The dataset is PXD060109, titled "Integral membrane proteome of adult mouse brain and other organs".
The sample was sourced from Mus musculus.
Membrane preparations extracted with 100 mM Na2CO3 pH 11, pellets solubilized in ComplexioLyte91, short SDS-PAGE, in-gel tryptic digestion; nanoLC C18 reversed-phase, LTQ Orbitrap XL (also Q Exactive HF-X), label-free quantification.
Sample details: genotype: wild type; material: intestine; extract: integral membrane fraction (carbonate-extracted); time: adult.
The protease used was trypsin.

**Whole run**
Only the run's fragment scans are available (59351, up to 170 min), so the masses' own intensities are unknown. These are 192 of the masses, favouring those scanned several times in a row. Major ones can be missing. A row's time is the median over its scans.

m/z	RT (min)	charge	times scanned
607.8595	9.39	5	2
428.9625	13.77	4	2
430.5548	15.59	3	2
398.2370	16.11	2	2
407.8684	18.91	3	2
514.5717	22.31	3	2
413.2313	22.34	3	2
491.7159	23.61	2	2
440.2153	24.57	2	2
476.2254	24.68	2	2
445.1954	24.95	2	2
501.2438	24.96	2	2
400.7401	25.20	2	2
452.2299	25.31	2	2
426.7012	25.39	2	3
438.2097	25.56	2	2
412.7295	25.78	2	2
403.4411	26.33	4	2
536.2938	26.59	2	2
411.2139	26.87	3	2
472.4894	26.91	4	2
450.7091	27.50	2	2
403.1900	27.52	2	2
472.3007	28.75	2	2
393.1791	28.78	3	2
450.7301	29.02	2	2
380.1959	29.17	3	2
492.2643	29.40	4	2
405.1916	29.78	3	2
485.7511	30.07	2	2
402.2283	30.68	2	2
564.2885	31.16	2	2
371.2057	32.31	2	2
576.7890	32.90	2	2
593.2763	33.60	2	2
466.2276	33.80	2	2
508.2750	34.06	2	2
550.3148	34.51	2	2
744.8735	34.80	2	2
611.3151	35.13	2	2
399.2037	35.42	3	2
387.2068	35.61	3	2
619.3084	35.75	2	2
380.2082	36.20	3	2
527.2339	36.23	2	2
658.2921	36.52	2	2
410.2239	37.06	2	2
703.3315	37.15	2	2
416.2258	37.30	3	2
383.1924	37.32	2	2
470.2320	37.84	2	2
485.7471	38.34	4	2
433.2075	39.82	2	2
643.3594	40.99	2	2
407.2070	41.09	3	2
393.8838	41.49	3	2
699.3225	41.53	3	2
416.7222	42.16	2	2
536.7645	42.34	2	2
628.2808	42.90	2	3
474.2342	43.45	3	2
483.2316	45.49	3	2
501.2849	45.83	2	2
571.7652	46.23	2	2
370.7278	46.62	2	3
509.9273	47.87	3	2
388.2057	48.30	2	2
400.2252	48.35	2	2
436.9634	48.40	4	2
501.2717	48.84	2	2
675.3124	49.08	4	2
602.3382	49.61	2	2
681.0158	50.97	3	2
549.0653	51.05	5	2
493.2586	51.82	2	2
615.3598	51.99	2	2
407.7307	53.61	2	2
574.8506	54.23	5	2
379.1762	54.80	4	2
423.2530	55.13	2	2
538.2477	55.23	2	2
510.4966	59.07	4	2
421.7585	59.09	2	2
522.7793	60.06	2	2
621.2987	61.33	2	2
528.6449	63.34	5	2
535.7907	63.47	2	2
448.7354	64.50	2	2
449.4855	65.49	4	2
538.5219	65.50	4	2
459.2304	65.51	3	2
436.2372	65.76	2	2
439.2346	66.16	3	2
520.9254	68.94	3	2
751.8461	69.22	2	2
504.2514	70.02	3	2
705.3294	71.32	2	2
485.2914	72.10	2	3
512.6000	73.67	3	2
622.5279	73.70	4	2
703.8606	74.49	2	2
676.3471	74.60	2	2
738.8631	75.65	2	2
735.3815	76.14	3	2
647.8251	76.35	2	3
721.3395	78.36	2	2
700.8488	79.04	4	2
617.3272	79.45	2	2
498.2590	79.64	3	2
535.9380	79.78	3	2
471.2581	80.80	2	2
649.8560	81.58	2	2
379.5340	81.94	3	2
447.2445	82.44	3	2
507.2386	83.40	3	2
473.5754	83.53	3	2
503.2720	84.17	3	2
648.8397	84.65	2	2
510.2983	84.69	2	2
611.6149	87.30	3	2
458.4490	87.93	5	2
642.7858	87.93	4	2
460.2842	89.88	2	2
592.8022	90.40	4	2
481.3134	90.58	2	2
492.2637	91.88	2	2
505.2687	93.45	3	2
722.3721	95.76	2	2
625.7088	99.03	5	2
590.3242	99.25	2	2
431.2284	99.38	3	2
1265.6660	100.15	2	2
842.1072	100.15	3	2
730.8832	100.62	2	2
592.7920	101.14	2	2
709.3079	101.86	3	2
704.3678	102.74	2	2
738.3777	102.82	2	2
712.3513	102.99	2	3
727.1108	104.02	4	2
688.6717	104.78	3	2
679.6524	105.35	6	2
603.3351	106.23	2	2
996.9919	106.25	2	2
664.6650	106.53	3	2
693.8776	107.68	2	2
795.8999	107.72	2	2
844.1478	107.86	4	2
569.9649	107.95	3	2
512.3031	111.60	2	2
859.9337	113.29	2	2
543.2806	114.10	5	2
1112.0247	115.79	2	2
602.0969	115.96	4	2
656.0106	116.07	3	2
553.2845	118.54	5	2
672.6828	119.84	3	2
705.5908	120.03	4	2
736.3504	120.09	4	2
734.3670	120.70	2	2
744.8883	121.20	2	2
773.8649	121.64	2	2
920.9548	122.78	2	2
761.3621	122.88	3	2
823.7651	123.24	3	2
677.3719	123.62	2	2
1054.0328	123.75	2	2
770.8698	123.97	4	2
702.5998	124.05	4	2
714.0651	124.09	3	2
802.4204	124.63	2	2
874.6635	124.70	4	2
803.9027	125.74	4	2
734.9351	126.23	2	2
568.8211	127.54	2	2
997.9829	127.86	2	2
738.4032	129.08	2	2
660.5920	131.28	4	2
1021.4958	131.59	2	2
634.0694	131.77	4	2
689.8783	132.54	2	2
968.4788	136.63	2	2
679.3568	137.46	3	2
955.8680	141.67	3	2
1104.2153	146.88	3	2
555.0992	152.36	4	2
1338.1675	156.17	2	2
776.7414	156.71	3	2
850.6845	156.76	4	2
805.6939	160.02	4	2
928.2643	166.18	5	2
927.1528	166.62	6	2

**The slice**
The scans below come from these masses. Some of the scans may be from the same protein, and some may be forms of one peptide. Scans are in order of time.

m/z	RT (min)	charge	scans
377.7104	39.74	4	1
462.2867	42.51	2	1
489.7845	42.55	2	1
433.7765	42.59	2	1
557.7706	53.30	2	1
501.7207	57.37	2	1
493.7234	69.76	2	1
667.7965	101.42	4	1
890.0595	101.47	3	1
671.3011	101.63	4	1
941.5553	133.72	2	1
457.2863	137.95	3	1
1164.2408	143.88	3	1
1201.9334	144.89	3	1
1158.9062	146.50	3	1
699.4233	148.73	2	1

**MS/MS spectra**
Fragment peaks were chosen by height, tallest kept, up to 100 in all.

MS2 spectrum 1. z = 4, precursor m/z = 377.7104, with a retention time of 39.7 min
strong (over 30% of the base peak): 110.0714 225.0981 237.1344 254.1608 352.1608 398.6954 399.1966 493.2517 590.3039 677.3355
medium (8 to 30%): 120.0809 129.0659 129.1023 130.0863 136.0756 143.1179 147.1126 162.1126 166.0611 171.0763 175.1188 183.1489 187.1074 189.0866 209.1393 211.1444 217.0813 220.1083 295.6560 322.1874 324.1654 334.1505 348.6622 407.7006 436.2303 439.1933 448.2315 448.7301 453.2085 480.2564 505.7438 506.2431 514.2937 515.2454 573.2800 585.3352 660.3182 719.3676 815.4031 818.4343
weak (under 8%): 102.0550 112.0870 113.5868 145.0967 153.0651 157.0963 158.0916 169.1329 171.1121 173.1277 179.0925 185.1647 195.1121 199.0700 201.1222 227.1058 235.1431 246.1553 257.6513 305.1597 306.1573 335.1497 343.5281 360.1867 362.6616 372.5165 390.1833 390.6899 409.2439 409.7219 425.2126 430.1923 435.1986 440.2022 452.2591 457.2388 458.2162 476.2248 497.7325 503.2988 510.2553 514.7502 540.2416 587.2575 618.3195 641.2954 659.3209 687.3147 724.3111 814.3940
Candidates, best first:
#1 RPPEPLVTDKEAR | 0.90
Protein: All-trans-retinol 13,14-reductase (Retsat, Q64FW2)
Marked peaks:
y1 175.1188
y2 246.1553
y5 618.3195
y6 719.3676
y6++ 360.1867
y7 818.4343
y7++ 409.7219
y9+++ 343.5281
b2 254.1608
b4 480.2564
y1-NH3 158.0916
b2-NH3 237.1344
a4 452.2591
imm. E 102.0550
imm. R-NH3 112.0870
Probable co-eluting peptide: TDVHSPGNFR/3 at m/z 377.18, with b2 217.0813, y2 322.1874, y3 436.2303, b4 453.2085, y4 493.2517, b5 540.2416, y5 590.3039, y6 677.3355, y7 814.3940

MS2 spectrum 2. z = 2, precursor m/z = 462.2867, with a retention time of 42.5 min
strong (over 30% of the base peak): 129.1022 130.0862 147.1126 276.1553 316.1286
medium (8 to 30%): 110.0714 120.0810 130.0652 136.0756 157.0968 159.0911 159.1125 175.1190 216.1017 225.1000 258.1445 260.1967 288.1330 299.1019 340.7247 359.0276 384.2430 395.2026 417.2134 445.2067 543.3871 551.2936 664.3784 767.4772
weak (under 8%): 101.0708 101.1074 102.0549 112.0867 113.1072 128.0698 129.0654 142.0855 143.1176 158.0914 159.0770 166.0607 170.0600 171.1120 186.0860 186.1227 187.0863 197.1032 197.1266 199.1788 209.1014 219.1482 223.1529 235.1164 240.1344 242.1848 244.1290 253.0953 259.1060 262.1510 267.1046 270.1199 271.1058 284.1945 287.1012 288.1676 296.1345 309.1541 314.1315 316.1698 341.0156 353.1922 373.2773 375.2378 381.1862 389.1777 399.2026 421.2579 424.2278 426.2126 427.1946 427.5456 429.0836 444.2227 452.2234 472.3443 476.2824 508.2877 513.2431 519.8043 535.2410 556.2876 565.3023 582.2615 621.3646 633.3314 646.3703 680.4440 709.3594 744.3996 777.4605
Candidates, best first:
#1 GVSHAVLLK | 0.99
Protein: All-trans-retinol 13,14-reductase (Retsat, Q64FW2)
Marked peaks:
y1 147.1126
y2 260.1967
y3 373.2773
y4 472.3443
y5 543.3871
y6 680.4440
y6++ 340.7247
y7 767.4772
y7++ 384.2430
b2 157.0968
b3 244.1290
b4 381.1862
b5 452.2234
b6 551.2936
b6++ 276.1553
b7 664.3784
b8 777.4605
y1-NH3 130.0862
y2-H2O 242.1848
y7-H2O++ 375.2378
b7-H2O 646.3703
a2 129.1022
a4 353.1922
a5 424.2278
internal-AV-CO 143.1176
internal-AV 171.1120
internal-SH-CO 197.1032
internal-HA 209.1014
internal-SH 225.1000
internal-AVL 284.1945
internal-SHA 296.1345
internal-VSHA 395.2026
internal-HAVL 421.2579
imm. K 101.1074
imm. H 110.0714

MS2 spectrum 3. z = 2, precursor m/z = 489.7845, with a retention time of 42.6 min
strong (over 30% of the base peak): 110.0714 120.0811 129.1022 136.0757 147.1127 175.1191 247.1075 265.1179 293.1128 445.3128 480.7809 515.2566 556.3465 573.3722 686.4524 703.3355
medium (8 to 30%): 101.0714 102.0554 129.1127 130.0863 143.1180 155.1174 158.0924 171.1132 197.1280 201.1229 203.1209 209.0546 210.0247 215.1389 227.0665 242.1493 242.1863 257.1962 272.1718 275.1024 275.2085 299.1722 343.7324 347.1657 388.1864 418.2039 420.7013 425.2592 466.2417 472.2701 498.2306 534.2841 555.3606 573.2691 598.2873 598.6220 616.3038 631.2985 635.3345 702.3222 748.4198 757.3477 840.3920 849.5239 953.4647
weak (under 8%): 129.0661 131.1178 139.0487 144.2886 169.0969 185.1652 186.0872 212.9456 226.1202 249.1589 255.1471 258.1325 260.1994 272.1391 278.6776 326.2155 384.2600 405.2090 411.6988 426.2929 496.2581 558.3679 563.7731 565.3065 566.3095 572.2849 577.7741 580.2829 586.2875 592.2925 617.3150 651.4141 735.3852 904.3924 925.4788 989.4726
Candidates, best first:
#1 EYIQGLKK | 0.99
Protein: All-trans-retinol 13,14-reductase (Retsat, Q64FW2)
Marked peaks:
y1 147.1127
y2 275.2085
y4 445.3128
y5 573.3722
y6 686.4524
y6++ 343.7324
y7 849.5239
y7++ 425.2592
b2 293.1128
y1-H2O 129.1022
y1-NH3 130.0863
y2-H2O 257.1962
y5-NH3 556.3465
y5-NH3++ 278.6776
b2-H2O 275.1024
b3-H2O 388.1864
b5-H2O 573.2691
a1 102.0554
a2 265.1179
precursor-H2O++ 480.7809
internal-IQG 299.1722
imm. Q 101.0714
imm. Y 136.0757
Probable co-eluting peptide: VADRSPTEM[Oxidation]LHSTPAGDR/4 at m/z 489.74, with b2 171.1132, y1 175.1191, y3 347.1657, y4 418.2039, y5 515.2566, y6 616.3038, y7 703.3355, y8 840.3920

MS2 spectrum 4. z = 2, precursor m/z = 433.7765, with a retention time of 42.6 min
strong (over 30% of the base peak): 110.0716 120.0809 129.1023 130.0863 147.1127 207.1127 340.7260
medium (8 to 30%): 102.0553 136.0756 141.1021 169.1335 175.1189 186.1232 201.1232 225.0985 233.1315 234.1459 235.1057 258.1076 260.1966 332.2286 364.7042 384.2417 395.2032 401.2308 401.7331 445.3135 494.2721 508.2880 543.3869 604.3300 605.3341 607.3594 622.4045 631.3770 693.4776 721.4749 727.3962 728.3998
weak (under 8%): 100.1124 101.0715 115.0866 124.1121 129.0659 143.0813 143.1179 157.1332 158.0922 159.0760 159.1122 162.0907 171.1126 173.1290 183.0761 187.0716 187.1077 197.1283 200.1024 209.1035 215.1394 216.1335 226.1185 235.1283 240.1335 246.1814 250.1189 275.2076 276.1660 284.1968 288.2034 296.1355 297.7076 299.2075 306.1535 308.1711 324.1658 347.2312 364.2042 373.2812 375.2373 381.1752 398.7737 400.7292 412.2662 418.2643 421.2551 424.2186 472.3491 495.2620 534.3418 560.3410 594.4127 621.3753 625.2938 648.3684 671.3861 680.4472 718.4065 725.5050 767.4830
Compared with scan 2, the neutral mass is about 57.02 Da lighter. Recurring here: scan 2's y2, y3, y4, y5, y6, y6++, y7 and y7++. Shifted by that mass: that scan's b3 to 187.1077 (b2 here), b4 to 324.1658 (b3 here), b5 to 395.2032 (b4 here), b6 to 494.2721 (b5 here), b7 to 607.3594 (b6 here).
Candidates, best first:
#1 VSHAVLLK | 0.99
Protein: All-trans-retinol 13,14-reductase (Retsat, Q64FW2)
Marked peaks:
y1 147.1127
y2 260.1966
y3 373.2812
y4 472.3491
y5 543.3869
y6 680.4472
y6++ 340.7260
y7 767.4830
y7++ 384.2417
b2 187.1077
b3 324.1658
b4 395.2032
b5 494.2721
b6 607.3594
y1-H2O 129.1023
y1-NH3 130.0863
y7-H2O++ 375.2373
b3-H2O 306.1535
a2 159.1122
internal-AVL 284.1968
internal-SHA 296.1355
internal-HAV 308.1711
internal-HAVL 421.2551
imm. H 110.0716

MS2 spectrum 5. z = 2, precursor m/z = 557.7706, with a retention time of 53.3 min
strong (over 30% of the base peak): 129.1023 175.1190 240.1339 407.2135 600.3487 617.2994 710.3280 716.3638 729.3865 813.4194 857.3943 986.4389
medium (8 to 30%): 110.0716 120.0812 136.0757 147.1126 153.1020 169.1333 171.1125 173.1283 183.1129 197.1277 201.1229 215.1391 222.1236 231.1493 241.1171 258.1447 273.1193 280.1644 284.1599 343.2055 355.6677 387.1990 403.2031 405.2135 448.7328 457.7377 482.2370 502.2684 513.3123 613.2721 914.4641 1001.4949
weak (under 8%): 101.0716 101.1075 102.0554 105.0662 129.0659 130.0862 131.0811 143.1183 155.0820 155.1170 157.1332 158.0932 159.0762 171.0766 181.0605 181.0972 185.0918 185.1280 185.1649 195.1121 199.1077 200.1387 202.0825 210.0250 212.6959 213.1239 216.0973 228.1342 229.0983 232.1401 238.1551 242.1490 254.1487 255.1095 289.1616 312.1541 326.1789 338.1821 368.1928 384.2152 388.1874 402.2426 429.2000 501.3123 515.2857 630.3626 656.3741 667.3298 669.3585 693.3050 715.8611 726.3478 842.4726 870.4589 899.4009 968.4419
Candidates, best first:
#1 KEFPMYSGR | 0.99
Protein: All-trans-retinol 13,14-reductase (Retsat, Q64FW2)
Marked peaks:
y1 175.1190
y2 232.1401
y4 482.2370
y5 613.2721
y6 710.3280
y6++ 355.6677
y7 857.3943
y7++ 429.2000
y8 986.4389
b2 258.1447
b3 405.2135
b4 502.2684
y1-NH3 158.0932
y6-NH3 693.3050
b2-H2O 240.1339
b2-NH3 241.1171
b3-H2O 387.1990
b3-NH3 388.1874
a1 101.1075
imm. E 102.0554
imm. F 120.0812
imm. Y 136.0757

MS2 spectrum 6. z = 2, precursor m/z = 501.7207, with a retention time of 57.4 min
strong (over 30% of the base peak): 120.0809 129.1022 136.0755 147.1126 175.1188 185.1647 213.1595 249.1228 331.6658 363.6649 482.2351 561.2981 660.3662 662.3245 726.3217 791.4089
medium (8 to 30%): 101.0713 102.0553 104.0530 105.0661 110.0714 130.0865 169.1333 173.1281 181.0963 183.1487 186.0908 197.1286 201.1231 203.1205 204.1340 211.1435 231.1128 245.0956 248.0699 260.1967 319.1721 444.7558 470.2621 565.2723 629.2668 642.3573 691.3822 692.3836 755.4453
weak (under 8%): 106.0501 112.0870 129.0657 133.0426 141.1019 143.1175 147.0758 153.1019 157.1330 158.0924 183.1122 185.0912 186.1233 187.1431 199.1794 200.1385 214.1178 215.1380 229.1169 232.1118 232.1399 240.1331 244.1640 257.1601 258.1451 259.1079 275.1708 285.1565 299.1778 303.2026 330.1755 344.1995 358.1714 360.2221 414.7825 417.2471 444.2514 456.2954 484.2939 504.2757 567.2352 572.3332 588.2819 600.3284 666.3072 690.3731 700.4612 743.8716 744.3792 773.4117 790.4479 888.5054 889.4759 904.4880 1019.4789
Against scan 5, the neutral mass is about 112.10 Da lighter. Shared peaks include scan 5's y1, y2 and y4.
Candidates, best first:
#1 EFPM[Oxidation]YSGR | 0.99
Protein: All-trans-retinol 13,14-reductase (Retsat, Q64FW2)
Marked peaks:
y1 175.1188
y2 232.1399
y3 319.1721
y4 482.2351
y5 629.2668
y6 726.3217
y6++ 363.6649
y1-NH3 158.0924
y5-CH4SO 565.2723
y6-CH4SO 662.3245
y6-CH4SO++ 331.6658
b2-H2O 259.1079
a1 102.0553
a2 249.1228
imm. M 104.0530
imm. R-NH3 112.0870
imm. F 120.0809
imm. Y 136.0755
Probable co-eluting peptide: VIMVGSGGVGK/2 at m/z 502.28, with y1 147.1126, y2 204.1340, b2 213.1595, y3 303.2026, b3 344.1995, y4 360.2221, y5 417.2471, y6 504.2757, y7 561.2981, y8 660.3662, y9 791.4089, y10 904.4880

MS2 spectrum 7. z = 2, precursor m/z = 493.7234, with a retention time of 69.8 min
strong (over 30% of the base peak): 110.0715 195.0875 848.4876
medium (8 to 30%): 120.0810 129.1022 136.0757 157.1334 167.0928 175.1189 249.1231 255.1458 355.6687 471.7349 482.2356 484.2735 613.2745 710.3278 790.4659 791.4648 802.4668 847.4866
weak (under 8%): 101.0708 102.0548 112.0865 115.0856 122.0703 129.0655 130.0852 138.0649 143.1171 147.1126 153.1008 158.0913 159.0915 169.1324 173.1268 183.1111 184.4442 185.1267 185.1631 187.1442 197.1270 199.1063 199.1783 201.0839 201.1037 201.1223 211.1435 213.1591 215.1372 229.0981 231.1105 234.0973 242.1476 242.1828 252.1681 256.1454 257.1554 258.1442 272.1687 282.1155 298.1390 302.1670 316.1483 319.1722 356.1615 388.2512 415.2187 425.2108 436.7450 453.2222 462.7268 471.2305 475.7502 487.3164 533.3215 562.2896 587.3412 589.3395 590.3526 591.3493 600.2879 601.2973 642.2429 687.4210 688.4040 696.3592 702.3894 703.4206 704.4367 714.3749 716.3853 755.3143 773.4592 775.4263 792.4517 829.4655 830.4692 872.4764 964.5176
Compared with scan 6, the neutral mass is about 15.99 Da lighter. Recurring here: scan 6's y1, y3 and y4. Moved by the same mass, divided by the ion's charge: that scan's y5 to 613.2745, y6 to 710.3278, y6++ to 355.6687.
Candidates, best first:
#1 EFPMYSGR | 0.99
Protein: All-trans-retinol 13,14-reductase (Retsat, Q64FW2)
Marked peaks:
y1 175.1189
y3 319.1722
y4 482.2356
y5 613.2745
y6 710.3278
y6++ 355.6687
y1-NH3 158.0913
y5-H2O++ 298.1390
b3-H2O 356.1615
a1 102.0548
a2 249.1231
imm. R-NH3 112.0865
imm. F 120.0810
imm. Y 136.0757

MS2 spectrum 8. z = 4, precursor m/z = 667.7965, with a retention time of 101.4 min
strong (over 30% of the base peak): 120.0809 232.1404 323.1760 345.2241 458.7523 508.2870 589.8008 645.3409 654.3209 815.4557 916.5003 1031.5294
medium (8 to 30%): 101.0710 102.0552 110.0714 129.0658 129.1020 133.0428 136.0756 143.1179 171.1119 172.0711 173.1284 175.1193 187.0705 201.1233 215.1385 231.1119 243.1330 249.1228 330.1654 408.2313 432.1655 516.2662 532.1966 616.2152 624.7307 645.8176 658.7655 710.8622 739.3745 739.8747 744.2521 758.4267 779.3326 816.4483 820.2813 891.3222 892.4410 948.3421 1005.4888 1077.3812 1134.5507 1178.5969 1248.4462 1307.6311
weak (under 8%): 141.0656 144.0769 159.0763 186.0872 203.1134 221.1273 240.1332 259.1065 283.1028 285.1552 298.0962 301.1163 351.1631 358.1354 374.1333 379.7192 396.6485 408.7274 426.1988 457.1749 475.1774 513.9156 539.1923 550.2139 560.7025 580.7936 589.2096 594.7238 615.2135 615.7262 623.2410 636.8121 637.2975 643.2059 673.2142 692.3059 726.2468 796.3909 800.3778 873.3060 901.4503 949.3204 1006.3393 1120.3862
Candidates, best first:
#1 AGGC[Carbamidomethyl]C[Carbamidomethyl]HTFGENGLEFDTGIHYIGR | 0.99
Protein: All-trans-retinol 13,14-reductase (Retsat, Q64FW2)
Marked peaks:
y1 175.1193
y2 232.1404
y3 345.2241
y4 508.2870
y5 645.3409
y5++ 323.1760
y6 758.4267
y6++ 379.7192
y7 815.4557
y7++ 408.2313
y8 916.5003
y8++ 458.7523
y9 1031.5294
y9++ 516.2662
y10 1178.5969
y10++ 589.8008
y11 1307.6311
y11++ 654.3209
y12++ 710.8622
y13++ 739.3745
y14++ 796.3909
b2 129.0658
b3 186.0872
b6 643.2059
b7 744.2521
b8 891.3222
b9 948.3421
b10 1077.3812
b10++ 539.1923
b12 1248.4462
b12++ 624.7307
y10-H2O++ 580.7936
b7-H2O 726.2468
b8-H2O 873.3060
b12-H2O++ 615.7262
b12-NH3++ 616.2152
a2 101.0710
a6 615.2135
internal-TG-H2O 141.0656
internal-GL-CO 143.1179
internal-NG-CO 144.0769
internal-TG 159.0763
internal-GL 171.1119
internal-NG 172.0711
internal-GE 187.0705
internal-LE-CO 215.1385
internal-TF-CO 221.1273
internal-TF-H2O 231.1119
internal-LE 243.1330
internal-TF 249.1228
internal-GEN-H2O 283.1028
internal-NGL 285.1552
internal-C[Carbamidomethyl]H 298.0962
internal-GEN 301.1163
internal-GENG 358.1354
imm. E 102.0552
imm. H 110.0714
imm. F 120.0809
imm. C(cam) 133.0428
imm. Y 136.0756
y13++ M+1 739.8747

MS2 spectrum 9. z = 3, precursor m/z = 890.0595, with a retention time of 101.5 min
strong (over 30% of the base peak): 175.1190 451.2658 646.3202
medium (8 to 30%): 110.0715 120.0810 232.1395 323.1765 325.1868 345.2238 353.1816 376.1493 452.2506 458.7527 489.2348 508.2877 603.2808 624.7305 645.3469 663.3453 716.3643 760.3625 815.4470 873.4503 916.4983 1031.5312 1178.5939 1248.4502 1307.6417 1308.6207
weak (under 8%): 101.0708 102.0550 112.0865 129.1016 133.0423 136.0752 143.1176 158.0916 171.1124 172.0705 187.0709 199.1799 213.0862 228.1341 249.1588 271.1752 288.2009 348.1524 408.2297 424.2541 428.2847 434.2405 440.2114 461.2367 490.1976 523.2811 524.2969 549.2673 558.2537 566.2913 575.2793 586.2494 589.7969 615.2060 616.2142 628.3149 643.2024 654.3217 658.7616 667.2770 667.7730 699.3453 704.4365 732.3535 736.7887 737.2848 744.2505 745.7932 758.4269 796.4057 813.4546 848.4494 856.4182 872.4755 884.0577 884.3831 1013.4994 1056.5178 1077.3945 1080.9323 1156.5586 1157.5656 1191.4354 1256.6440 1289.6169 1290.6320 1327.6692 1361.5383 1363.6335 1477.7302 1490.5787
Same neutral mass as scan 8, in a different charge state and at about the same time. Shared peaks include scan 8's y8, y8++, y9, y10, y10++, y11, y11++ and y14++.
Candidates, best first:
#1 AGGC[Carbamidomethyl]C[Carbamidomethyl]HTFGENGLEFDTGIHYIGR | 0.99
Protein: All-trans-retinol 13,14-reductase (Retsat, Q64FW2)
Marked peaks:
y1 175.1190
y2 232.1395
y3 345.2238
y4 508.2877
y5 645.3469
y5++ 323.1765
y6 758.4269
y7 815.4470
y7++ 408.2297
y8 916.4983
y8++ 458.7527
y9 1031.5312
y10 1178.5939
y10++ 589.7969
y11 1307.6417
y11++ 654.3217
y13 1477.7302
y14++ 796.4057
y18++ 1013.4994
b6 643.2024
b7 744.2505
b10 1077.3945
b11 1191.4354
b12 1248.4502
b12++ 624.7305
b13 1361.5383
b14 1490.5787
b14++ 745.7932
b20++ 1080.9323
y5-NH3 628.3149
y11-H2O 1289.6169
y11-NH3 1290.6320
b12-NH3++ 616.2142
b14-H2O++ 736.7887
b14-NH3++ 737.2848
a2 101.0708
a3 158.0916
precursor-H2O+++ 884.0577
precursor-NH3+++ 884.3831
internal-GL-CO 143.1176
internal-GL 171.1124
internal-NG 172.0705
internal-GE 187.0709
imm. E 102.0550
imm. H 110.0715
imm. R-NH3 112.0865
imm. F 120.0810
imm. C(cam) 133.0423
imm. Y 136.0752

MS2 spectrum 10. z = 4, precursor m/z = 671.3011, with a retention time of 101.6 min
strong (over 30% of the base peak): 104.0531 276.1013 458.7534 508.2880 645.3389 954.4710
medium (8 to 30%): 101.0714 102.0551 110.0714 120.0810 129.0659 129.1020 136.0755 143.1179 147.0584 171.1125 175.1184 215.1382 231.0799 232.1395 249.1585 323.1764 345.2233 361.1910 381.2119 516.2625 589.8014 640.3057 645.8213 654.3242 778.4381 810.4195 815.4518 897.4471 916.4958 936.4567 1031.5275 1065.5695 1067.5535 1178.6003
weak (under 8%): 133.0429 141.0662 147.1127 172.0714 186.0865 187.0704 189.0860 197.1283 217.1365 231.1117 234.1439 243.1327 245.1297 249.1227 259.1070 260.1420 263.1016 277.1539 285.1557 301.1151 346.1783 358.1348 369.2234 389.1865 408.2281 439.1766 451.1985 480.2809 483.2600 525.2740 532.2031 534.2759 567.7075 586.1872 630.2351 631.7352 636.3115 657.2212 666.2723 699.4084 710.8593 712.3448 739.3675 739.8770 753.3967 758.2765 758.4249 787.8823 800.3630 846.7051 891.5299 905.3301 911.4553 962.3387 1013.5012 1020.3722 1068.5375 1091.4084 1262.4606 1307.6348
Against scan 8, this peptide measures about 14.02 Da heavier. Recurring here: that scan's y9, y9++, y10, y10++, y11, y11++, y12++ and y13++. Moved by the same mass: that scan's b6 to 657.2212, b7 to 758.2765, b8 to 905.3301, b10 to 1091.4084, b12 to 1262.4606.
Candidates, best first:
#1 AGGC[Propionamide]C[Carbamidomethyl]HTFGENGLEFDTGIHYIGR | 0.70
Protein: All-trans-retinol 13,14-reductase (Retsat, Q64FW2), if the peptide is right
Marked peaks:
y1 175.1184
y2 232.1395
y3 345.2233
y4 508.2880
y5 645.3389
y5++ 323.1764
y6 758.4249
y7 815.4518
y7++ 408.2281
y8 916.4958
y8++ 458.7534
y9 1031.5275
y9++ 516.2625
y10 1178.6003
y10++ 589.8014
y11 1307.6348
y11++ 654.3242
y12++ 710.8593
y13++ 739.3675
y18++ 1013.5012
b2 129.0659
b3 186.0865
b6 657.2212
b7 758.2765
b8 905.3301
b10 1091.4084
b12 1262.4606
b12++ 631.7352
y11-NH3++ 645.8213
y14-NH3++ 787.8823
a2 101.0714
internal-GL-CO 143.1179
internal-GL 171.1125
internal-NG 172.0714
internal-GE 187.0704
internal-LE-CO 215.1382
internal-TF-H2O 231.1117
internal-LE 243.1327
internal-TF 249.1227
internal-YI-CO 249.1585
internal-FD 263.1016
internal-YI 277.1539
internal-NGL 285.1557
internal-GEN 301.1151
internal-GENG 358.1348
imm. E 102.0551
imm. H 110.0714
imm. F 120.0810
imm. C(cam) 133.0429
imm. Y 136.0755

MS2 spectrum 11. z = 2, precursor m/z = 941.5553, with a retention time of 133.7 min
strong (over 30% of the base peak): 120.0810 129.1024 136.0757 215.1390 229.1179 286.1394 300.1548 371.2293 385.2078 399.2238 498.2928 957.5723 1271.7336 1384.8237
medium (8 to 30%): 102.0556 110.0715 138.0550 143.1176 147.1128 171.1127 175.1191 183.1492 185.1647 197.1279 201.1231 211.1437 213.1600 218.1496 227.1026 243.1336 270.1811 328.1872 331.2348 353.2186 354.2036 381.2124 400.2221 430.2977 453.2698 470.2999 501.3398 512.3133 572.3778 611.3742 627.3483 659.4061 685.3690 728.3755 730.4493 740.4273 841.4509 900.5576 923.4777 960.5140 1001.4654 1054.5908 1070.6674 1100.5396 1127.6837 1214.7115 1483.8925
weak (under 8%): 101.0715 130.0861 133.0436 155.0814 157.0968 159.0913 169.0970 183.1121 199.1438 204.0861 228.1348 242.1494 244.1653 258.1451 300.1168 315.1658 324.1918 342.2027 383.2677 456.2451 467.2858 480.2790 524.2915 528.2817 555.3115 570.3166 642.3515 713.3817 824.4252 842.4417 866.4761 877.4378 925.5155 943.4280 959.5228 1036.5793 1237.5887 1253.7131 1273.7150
Candidates, best first:
#1 LDAVVIGSGIGGLASAAVLAK | 0.99
Protein: All-trans-retinol 13,14-reductase (Retsat, Q64FW2)
Marked peaks:
y1 147.1128
y2 218.1496
y3 331.2348
y4 430.2977
y5 501.3398
y6 572.3778
y7 659.4061
y8 730.4493
y10 900.5576
y11 957.5723
y12 1070.6674
y13 1127.6837
y14 1214.7115
y15 1271.7336
y16 1384.8237
y17 1483.8925
b2 229.1179
b3 300.1548
b4 399.2238
b5 498.2928
b6 611.3742
y1-H2O 129.1024
y1-NH3 130.0861
y15-H2O 1253.7131
b4-H2O 381.2124
b5-H2O 480.2790
a2 201.1231
a4 371.2293
a5 470.2999
internal-AV-CO 143.1176
internal-AV 171.1127
internal-VI-CO 185.1647
internal-VV 199.1438
internal-VI 213.1600
internal-GIG 228.1348
internal-GLA 242.1494
internal-IGS 258.1451
internal-AVV 270.1811
internal-DAV 286.1394
internal-IGSG 315.1658
internal-AVVI 383.2677
internal-DAVV 385.2078

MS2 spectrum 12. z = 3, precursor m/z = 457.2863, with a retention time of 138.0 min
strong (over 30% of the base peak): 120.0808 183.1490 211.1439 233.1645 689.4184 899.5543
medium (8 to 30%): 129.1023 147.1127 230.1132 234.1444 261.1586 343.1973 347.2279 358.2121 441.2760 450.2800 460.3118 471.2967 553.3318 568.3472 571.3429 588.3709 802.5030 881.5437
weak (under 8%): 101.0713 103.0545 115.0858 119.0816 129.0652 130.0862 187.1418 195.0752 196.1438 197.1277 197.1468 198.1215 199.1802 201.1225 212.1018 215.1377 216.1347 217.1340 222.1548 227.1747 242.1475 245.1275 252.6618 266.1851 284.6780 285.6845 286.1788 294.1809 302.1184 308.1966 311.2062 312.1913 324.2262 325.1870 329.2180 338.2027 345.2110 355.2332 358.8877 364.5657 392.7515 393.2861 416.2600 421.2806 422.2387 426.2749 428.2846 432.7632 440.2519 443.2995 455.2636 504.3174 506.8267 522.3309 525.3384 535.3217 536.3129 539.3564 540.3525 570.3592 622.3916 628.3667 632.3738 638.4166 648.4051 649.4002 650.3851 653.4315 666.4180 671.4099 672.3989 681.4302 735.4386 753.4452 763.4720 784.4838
Candidates, best first:
#1 FLPLPLTQLLSK | 0.99
Protein: All-trans-retinol 13,14-reductase (Retsat, Q64FW2)
Marked peaks:
y1 147.1127
y2 234.1444
y3 347.2279
y4 460.3118
y5 588.3709
y6 689.4184
y6++ 345.2110
y7 802.5030
y8 899.5543
y8++ 450.2800
y9++ 506.8267
b2 261.1586
b3 358.2121
b4 471.2967
b5 568.3472
b6 681.4302
y1-H2O 129.1023
y1-NH3 130.0862
y2-H2O 216.1347
y3-H2O 329.2180
y5-H2O 570.3592
y5-NH3 571.3429
y5-H2O++ 285.6845
y5-NH3++ 286.1788
y6-H2O 671.4099
y7-H2O 784.4838
y7-H2O++ 392.7515
y8-H2O 881.5437
y8-H2O++ 441.2760
a2 233.1645
a4 443.2995
a5 540.3525
internal-LP-CO 183.1490
internal-LT-CO 187.1418
internal-LT-H2O 197.1277
internal-LL-CO 199.1802
internal-LS 201.1225
internal-LP 211.1439
internal-TQ-H2O 212.1018
internal-LT 215.1377
internal-LL 227.1747
internal-TQ 230.1132
internal-QL 242.1475
internal-PLT-H2O 294.1809
internal-PLP 308.1966
internal-PLT 312.1913
internal-LPL 324.2262
internal-LTQ-H2O 325.1870
internal-LTQ 343.1973
internal-QLL 355.2332
internal-LPLP 421.2806
internal-PLTQ 440.2519
internal-PLPLT 522.3309
internal-PLTQL 553.3318
internal-PLPLTQ 650.3851
internal-PLTQLL 666.4180
imm. Q 101.0713
imm. F 120.0808

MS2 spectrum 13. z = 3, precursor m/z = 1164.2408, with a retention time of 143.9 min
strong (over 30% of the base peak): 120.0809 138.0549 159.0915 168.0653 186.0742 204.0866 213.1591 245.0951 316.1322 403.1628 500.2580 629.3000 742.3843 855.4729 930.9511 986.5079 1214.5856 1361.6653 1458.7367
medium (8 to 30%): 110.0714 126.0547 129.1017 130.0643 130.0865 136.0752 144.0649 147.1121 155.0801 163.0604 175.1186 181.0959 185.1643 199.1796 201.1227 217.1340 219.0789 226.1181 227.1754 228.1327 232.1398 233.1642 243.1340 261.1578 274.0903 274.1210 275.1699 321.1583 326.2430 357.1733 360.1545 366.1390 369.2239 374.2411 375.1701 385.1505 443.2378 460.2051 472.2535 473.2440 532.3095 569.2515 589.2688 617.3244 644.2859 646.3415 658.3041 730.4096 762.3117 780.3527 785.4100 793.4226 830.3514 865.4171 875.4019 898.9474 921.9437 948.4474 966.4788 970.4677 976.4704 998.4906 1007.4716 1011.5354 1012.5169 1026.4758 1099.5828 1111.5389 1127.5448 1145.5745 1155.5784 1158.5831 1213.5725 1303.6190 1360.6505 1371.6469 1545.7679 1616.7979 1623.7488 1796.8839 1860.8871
Candidates, best first:
#1 FILDQITEGQLDWAPM[Oxidation]ASPFDLMILEGPNGR | 0.99
Protein: All-trans-retinol 13,14-reductase (Retsat, Q64FW2)
Marked peaks:
y1 175.1186
y2 232.1398
y4 443.2378
y5 500.2580
y6 629.3000
y7 742.3843
y8 855.4729
y9 986.5079
y10 1099.5828
y12 1361.6653
y13 1458.7367
y14 1545.7679
y15 1616.7979
y17 1860.8871
y17++ 930.9511
y18++ 966.4788
b2 261.1578
b3 374.2411
b5 617.3244
b6 730.4096
b10 1145.5745
y17-CH4SO 1796.8839
y17-CH4SO++ 898.9474
y17-H2O++ 921.9437
a2 233.1642
precursor-NH3+++ 1158.5831
internal-APM[Oxidation] 316.1322
internal-LDQ 357.1733
internal-PFD 360.1545
internal-PM[Oxidation]AS 403.1628
internal-DLMI 473.2440
imm. F 120.0809
imm. W 159.0915

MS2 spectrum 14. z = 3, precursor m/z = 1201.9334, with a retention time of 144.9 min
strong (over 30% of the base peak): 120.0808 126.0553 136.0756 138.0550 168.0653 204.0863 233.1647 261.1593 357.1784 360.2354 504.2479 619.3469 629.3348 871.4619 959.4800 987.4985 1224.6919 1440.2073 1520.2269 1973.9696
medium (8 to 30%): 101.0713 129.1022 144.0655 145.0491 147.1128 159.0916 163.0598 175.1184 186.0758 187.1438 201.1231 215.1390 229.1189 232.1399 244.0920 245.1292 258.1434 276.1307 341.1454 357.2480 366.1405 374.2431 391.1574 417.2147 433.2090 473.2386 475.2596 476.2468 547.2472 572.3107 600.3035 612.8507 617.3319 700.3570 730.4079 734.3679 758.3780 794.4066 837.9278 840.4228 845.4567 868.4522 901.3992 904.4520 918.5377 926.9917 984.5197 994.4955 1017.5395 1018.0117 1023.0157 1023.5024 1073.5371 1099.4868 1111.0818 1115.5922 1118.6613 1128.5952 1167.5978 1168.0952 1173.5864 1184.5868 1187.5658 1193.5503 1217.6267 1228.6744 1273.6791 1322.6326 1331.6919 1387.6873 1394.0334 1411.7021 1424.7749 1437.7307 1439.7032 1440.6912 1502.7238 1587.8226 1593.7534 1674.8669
Compared with scan 13, this peptide measures about 113.08 Da heavier. Recurring here: that scan's b2, b3, b5 and b6. Shifted by that mass, divided by the ion's charge: that scan's y17 to 1973.9696 (y18 here), y17++ to 987.4985 (y18++ here), y18++ to 1023.0157 (y19++ here).
Candidates, best first:
#1 FILDQITEGQLDWAPMASPFDLMILEGPN[Deamidated]GRK | 0.99
Protein: All-trans-retinol 13,14-reductase (Retsat, Q64FW2)
Marked peaks:
y1 147.1128
y3 360.2354
y4 475.2596
y5 572.3107
y6 629.3348
y7 758.3780
y8 871.4619
y10 1115.5922
y11 1228.6744
y14 1587.8226
y14++ 794.4066
y15 1674.8669
y15++ 837.9278
y18 1973.9696
y18++ 987.4985
y19++ 1023.0157
y21++ 1173.5864
y24++ 1322.6326
b2 261.1593
b3 374.2431
b5 617.3319
b6 730.4079
b9 1017.5395
y1-H2O 129.1022
b5-NH3 600.3035
a2 233.1647
internal-LDQ 357.1784
internal-PFDL 473.2386
imm. Q 101.0713
imm. F 120.0808
imm. W 159.0916

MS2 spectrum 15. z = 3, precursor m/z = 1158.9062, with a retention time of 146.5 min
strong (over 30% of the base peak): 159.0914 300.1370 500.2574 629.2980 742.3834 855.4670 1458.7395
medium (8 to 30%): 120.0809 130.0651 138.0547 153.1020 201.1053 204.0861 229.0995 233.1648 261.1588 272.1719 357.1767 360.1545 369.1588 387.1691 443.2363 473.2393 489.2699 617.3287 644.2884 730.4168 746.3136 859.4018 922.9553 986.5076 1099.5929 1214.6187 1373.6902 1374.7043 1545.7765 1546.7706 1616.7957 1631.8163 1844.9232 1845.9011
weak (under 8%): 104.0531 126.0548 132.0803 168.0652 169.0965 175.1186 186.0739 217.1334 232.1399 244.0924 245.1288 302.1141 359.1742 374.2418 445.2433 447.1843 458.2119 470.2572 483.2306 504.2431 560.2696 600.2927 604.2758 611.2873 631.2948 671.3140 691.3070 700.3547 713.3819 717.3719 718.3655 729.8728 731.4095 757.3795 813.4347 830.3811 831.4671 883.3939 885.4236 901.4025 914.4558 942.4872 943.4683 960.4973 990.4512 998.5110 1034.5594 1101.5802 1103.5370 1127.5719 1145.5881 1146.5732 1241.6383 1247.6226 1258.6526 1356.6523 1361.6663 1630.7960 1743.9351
Against scan 13, the neutral mass is about 16.00 Da lighter. The peaks in common include scan 13's y6, y7, y8, y9, y10, y13, y14 and y15. Moved by the same mass, divided by the ion's charge: that scan's y17++ to 922.9553.
Candidates, best first:
#1 FILDQITEGQLDWAPMASPFDLMILEGPNGR | 0.99
Protein: All-trans-retinol 13,14-reductase (Retsat, Q64FW2)
Marked peaks:
y1 175.1186
y2 232.1399
y4 443.2363
y5 500.2574
y6 629.2980
y7 742.3834
y8 855.4670
y9 986.5076
y10 1099.5929
y11 1214.6187
y13 1458.7395
y13++ 729.8728
y14 1545.7765
y15 1616.7957
y17++ 922.9553
b2 261.1588
b3 374.2418
b4 489.2699
b5 617.3287
b6 730.4168
b7 831.4671
b8 960.4973
b10 1145.5881
b11 1258.6526
b12 1373.6902
b14 1630.7960
y5-NH3 483.2306
y6-H2O 611.2873
b6-NH3 713.3819
b8-H2O 942.4872
b8-NH3 943.4683
b10-H2O 1127.5719
b11-NH3 1241.6383
b12-NH3 1356.6523
a2 233.1648
internal-AP 169.0965
internal-PM-CO 201.1053
internal-PF-CO 217.1334
internal-PM 229.0995
internal-DQ 244.0924
internal-PF 245.1288
internal-APM 300.1370
internal-DW 302.1141
internal-LDQ 357.1767
internal-PFD 360.1545
internal-PMAS 387.1691
internal-SPFD 447.1843
internal-ILDQ 470.2572
internal-PFDL 473.2393
internal-PFDLM 604.2758
imm. M 104.0531
imm. F 120.0809
imm. W 159.0914
b12 M+1 1374.7043
y14 M+1 1546.7706

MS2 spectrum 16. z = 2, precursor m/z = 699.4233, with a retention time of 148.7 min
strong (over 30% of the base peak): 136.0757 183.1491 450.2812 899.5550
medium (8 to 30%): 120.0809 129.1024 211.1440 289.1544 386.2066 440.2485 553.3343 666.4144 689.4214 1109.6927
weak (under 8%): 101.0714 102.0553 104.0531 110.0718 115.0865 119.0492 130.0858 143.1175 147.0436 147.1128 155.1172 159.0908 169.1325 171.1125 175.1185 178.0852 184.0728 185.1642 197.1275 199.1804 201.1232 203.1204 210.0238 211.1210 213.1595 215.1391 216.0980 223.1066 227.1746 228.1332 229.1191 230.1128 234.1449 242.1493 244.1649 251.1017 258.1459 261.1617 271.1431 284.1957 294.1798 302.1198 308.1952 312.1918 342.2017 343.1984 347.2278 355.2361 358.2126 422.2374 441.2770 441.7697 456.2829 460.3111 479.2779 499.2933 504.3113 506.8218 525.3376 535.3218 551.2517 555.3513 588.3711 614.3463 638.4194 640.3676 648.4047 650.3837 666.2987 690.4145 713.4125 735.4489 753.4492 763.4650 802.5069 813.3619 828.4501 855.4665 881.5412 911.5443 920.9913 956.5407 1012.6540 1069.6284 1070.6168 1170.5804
Against scan 12, the neutral mass is about 27.99 Da heavier. The peaks in common include scan 12's y3, y4, y5, y6, y7, y8, y8++ and y9++. Shifted by that mass: scan 12's b2 to 289.1544, b3 to 386.2066, b4 to 499.2933.
Candidates, best first:
#1 [Formyl]-FLPLPLTQLLSK | 0.85
Protein: All-trans-retinol 13,14-reductase (Retsat, Q64FW2)
Marked peaks:
y1 147.1128
y2 234.1449
y3 347.2278
y4 460.3111
y5 588.3711
y6 689.4214
y7 802.5069
y8 899.5550
y8++ 450.2812
y9 1012.6540
y9++ 506.8218
y10 1109.6927
y10++ 555.3513
b2 289.1544
b3 386.2066
b4 499.2933
y1-H2O 129.1024
y1-NH3 130.0858
y8-H2O 881.5412
y8-H2O++ 441.2770
y8-NH3++ 441.7697
b2-H2O 271.1431
a2 261.1617
a3 358.2126
precursor-H2O++ 690.4145
internal-LP-CO 183.1491
internal-LT-H2O 197.1275
internal-LL-CO 199.1804
internal-LS 201.1232
internal-LP 211.1440
internal-LT 215.1391
internal-LL 227.1746
internal-TQ 230.1128
internal-QL 242.1493
internal-PLT-H2O 294.1798
internal-PLP 308.1952
internal-PLT 312.1918
internal-LTQ 343.1984
internal-QLL 355.2361
internal-PLTQ 440.2485
internal-LTQL 456.2829
internal-PLTQL 553.3343
internal-PLPLTQ 650.3837
internal-PLTQLL 666.4144
imm. Q 101.0714
imm. F 120.0809

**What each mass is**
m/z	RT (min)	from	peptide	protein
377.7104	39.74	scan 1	RPPEPLVTDKEAR	Retsat
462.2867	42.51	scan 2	GVSHAVLLK	Retsat
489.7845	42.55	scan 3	EYIQGLKK	Retsat
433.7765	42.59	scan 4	VSHAVLLK	Retsat
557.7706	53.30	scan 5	KEFPMYSGR	Retsat
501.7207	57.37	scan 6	EFPM[Oxidation]YSGR	Retsat
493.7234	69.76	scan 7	EFPMYSGR	Retsat
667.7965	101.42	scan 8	AGGC[Carbamidomethyl]C[Carbamidomethyl]HTFGENGLEFDTGIHYIGR	Retsat
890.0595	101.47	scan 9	AGGC[Carbamidomethyl]C[Carbamidomethyl]HTFGENGLEFDTGIHYIGR	Retsat
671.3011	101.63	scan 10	AGGC[Propionamide]C[Carbamidomethyl]HTFGENGLEFDTGIHYIGR (uncertain)	Retsat, if the peptide is right
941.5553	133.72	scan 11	LDAVVIGSGIGGLASAAVLAK	Retsat
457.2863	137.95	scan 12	FLPLPLTQLLSK	Retsat
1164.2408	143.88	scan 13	FILDQITEGQLDWAPM[Oxidation]ASPFDLMILEGPNGR	Retsat
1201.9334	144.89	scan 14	FILDQITEGQLDWAPMASPFDLMILEGPN[Deamidated]GRK	Retsat
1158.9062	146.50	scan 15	FILDQITEGQLDWAPMASPFDLMILEGPNGR	Retsat
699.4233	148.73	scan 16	[Formyl]-FLPLPLTQLLSK	Retsat

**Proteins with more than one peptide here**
- Scans 1, 2, 3, 4, 5, 6, 7, 8, 9, 11, 12, 13, 14, 15 and 16: 11 peptides of All-trans-retinol 13,14-reductase (Retsat, Q64FW2). These scans cover residues 38-50, 67-87, 101-124, 133-172, 174-181 and 203-223 of its 609 residues. Scan 10 may belong here too.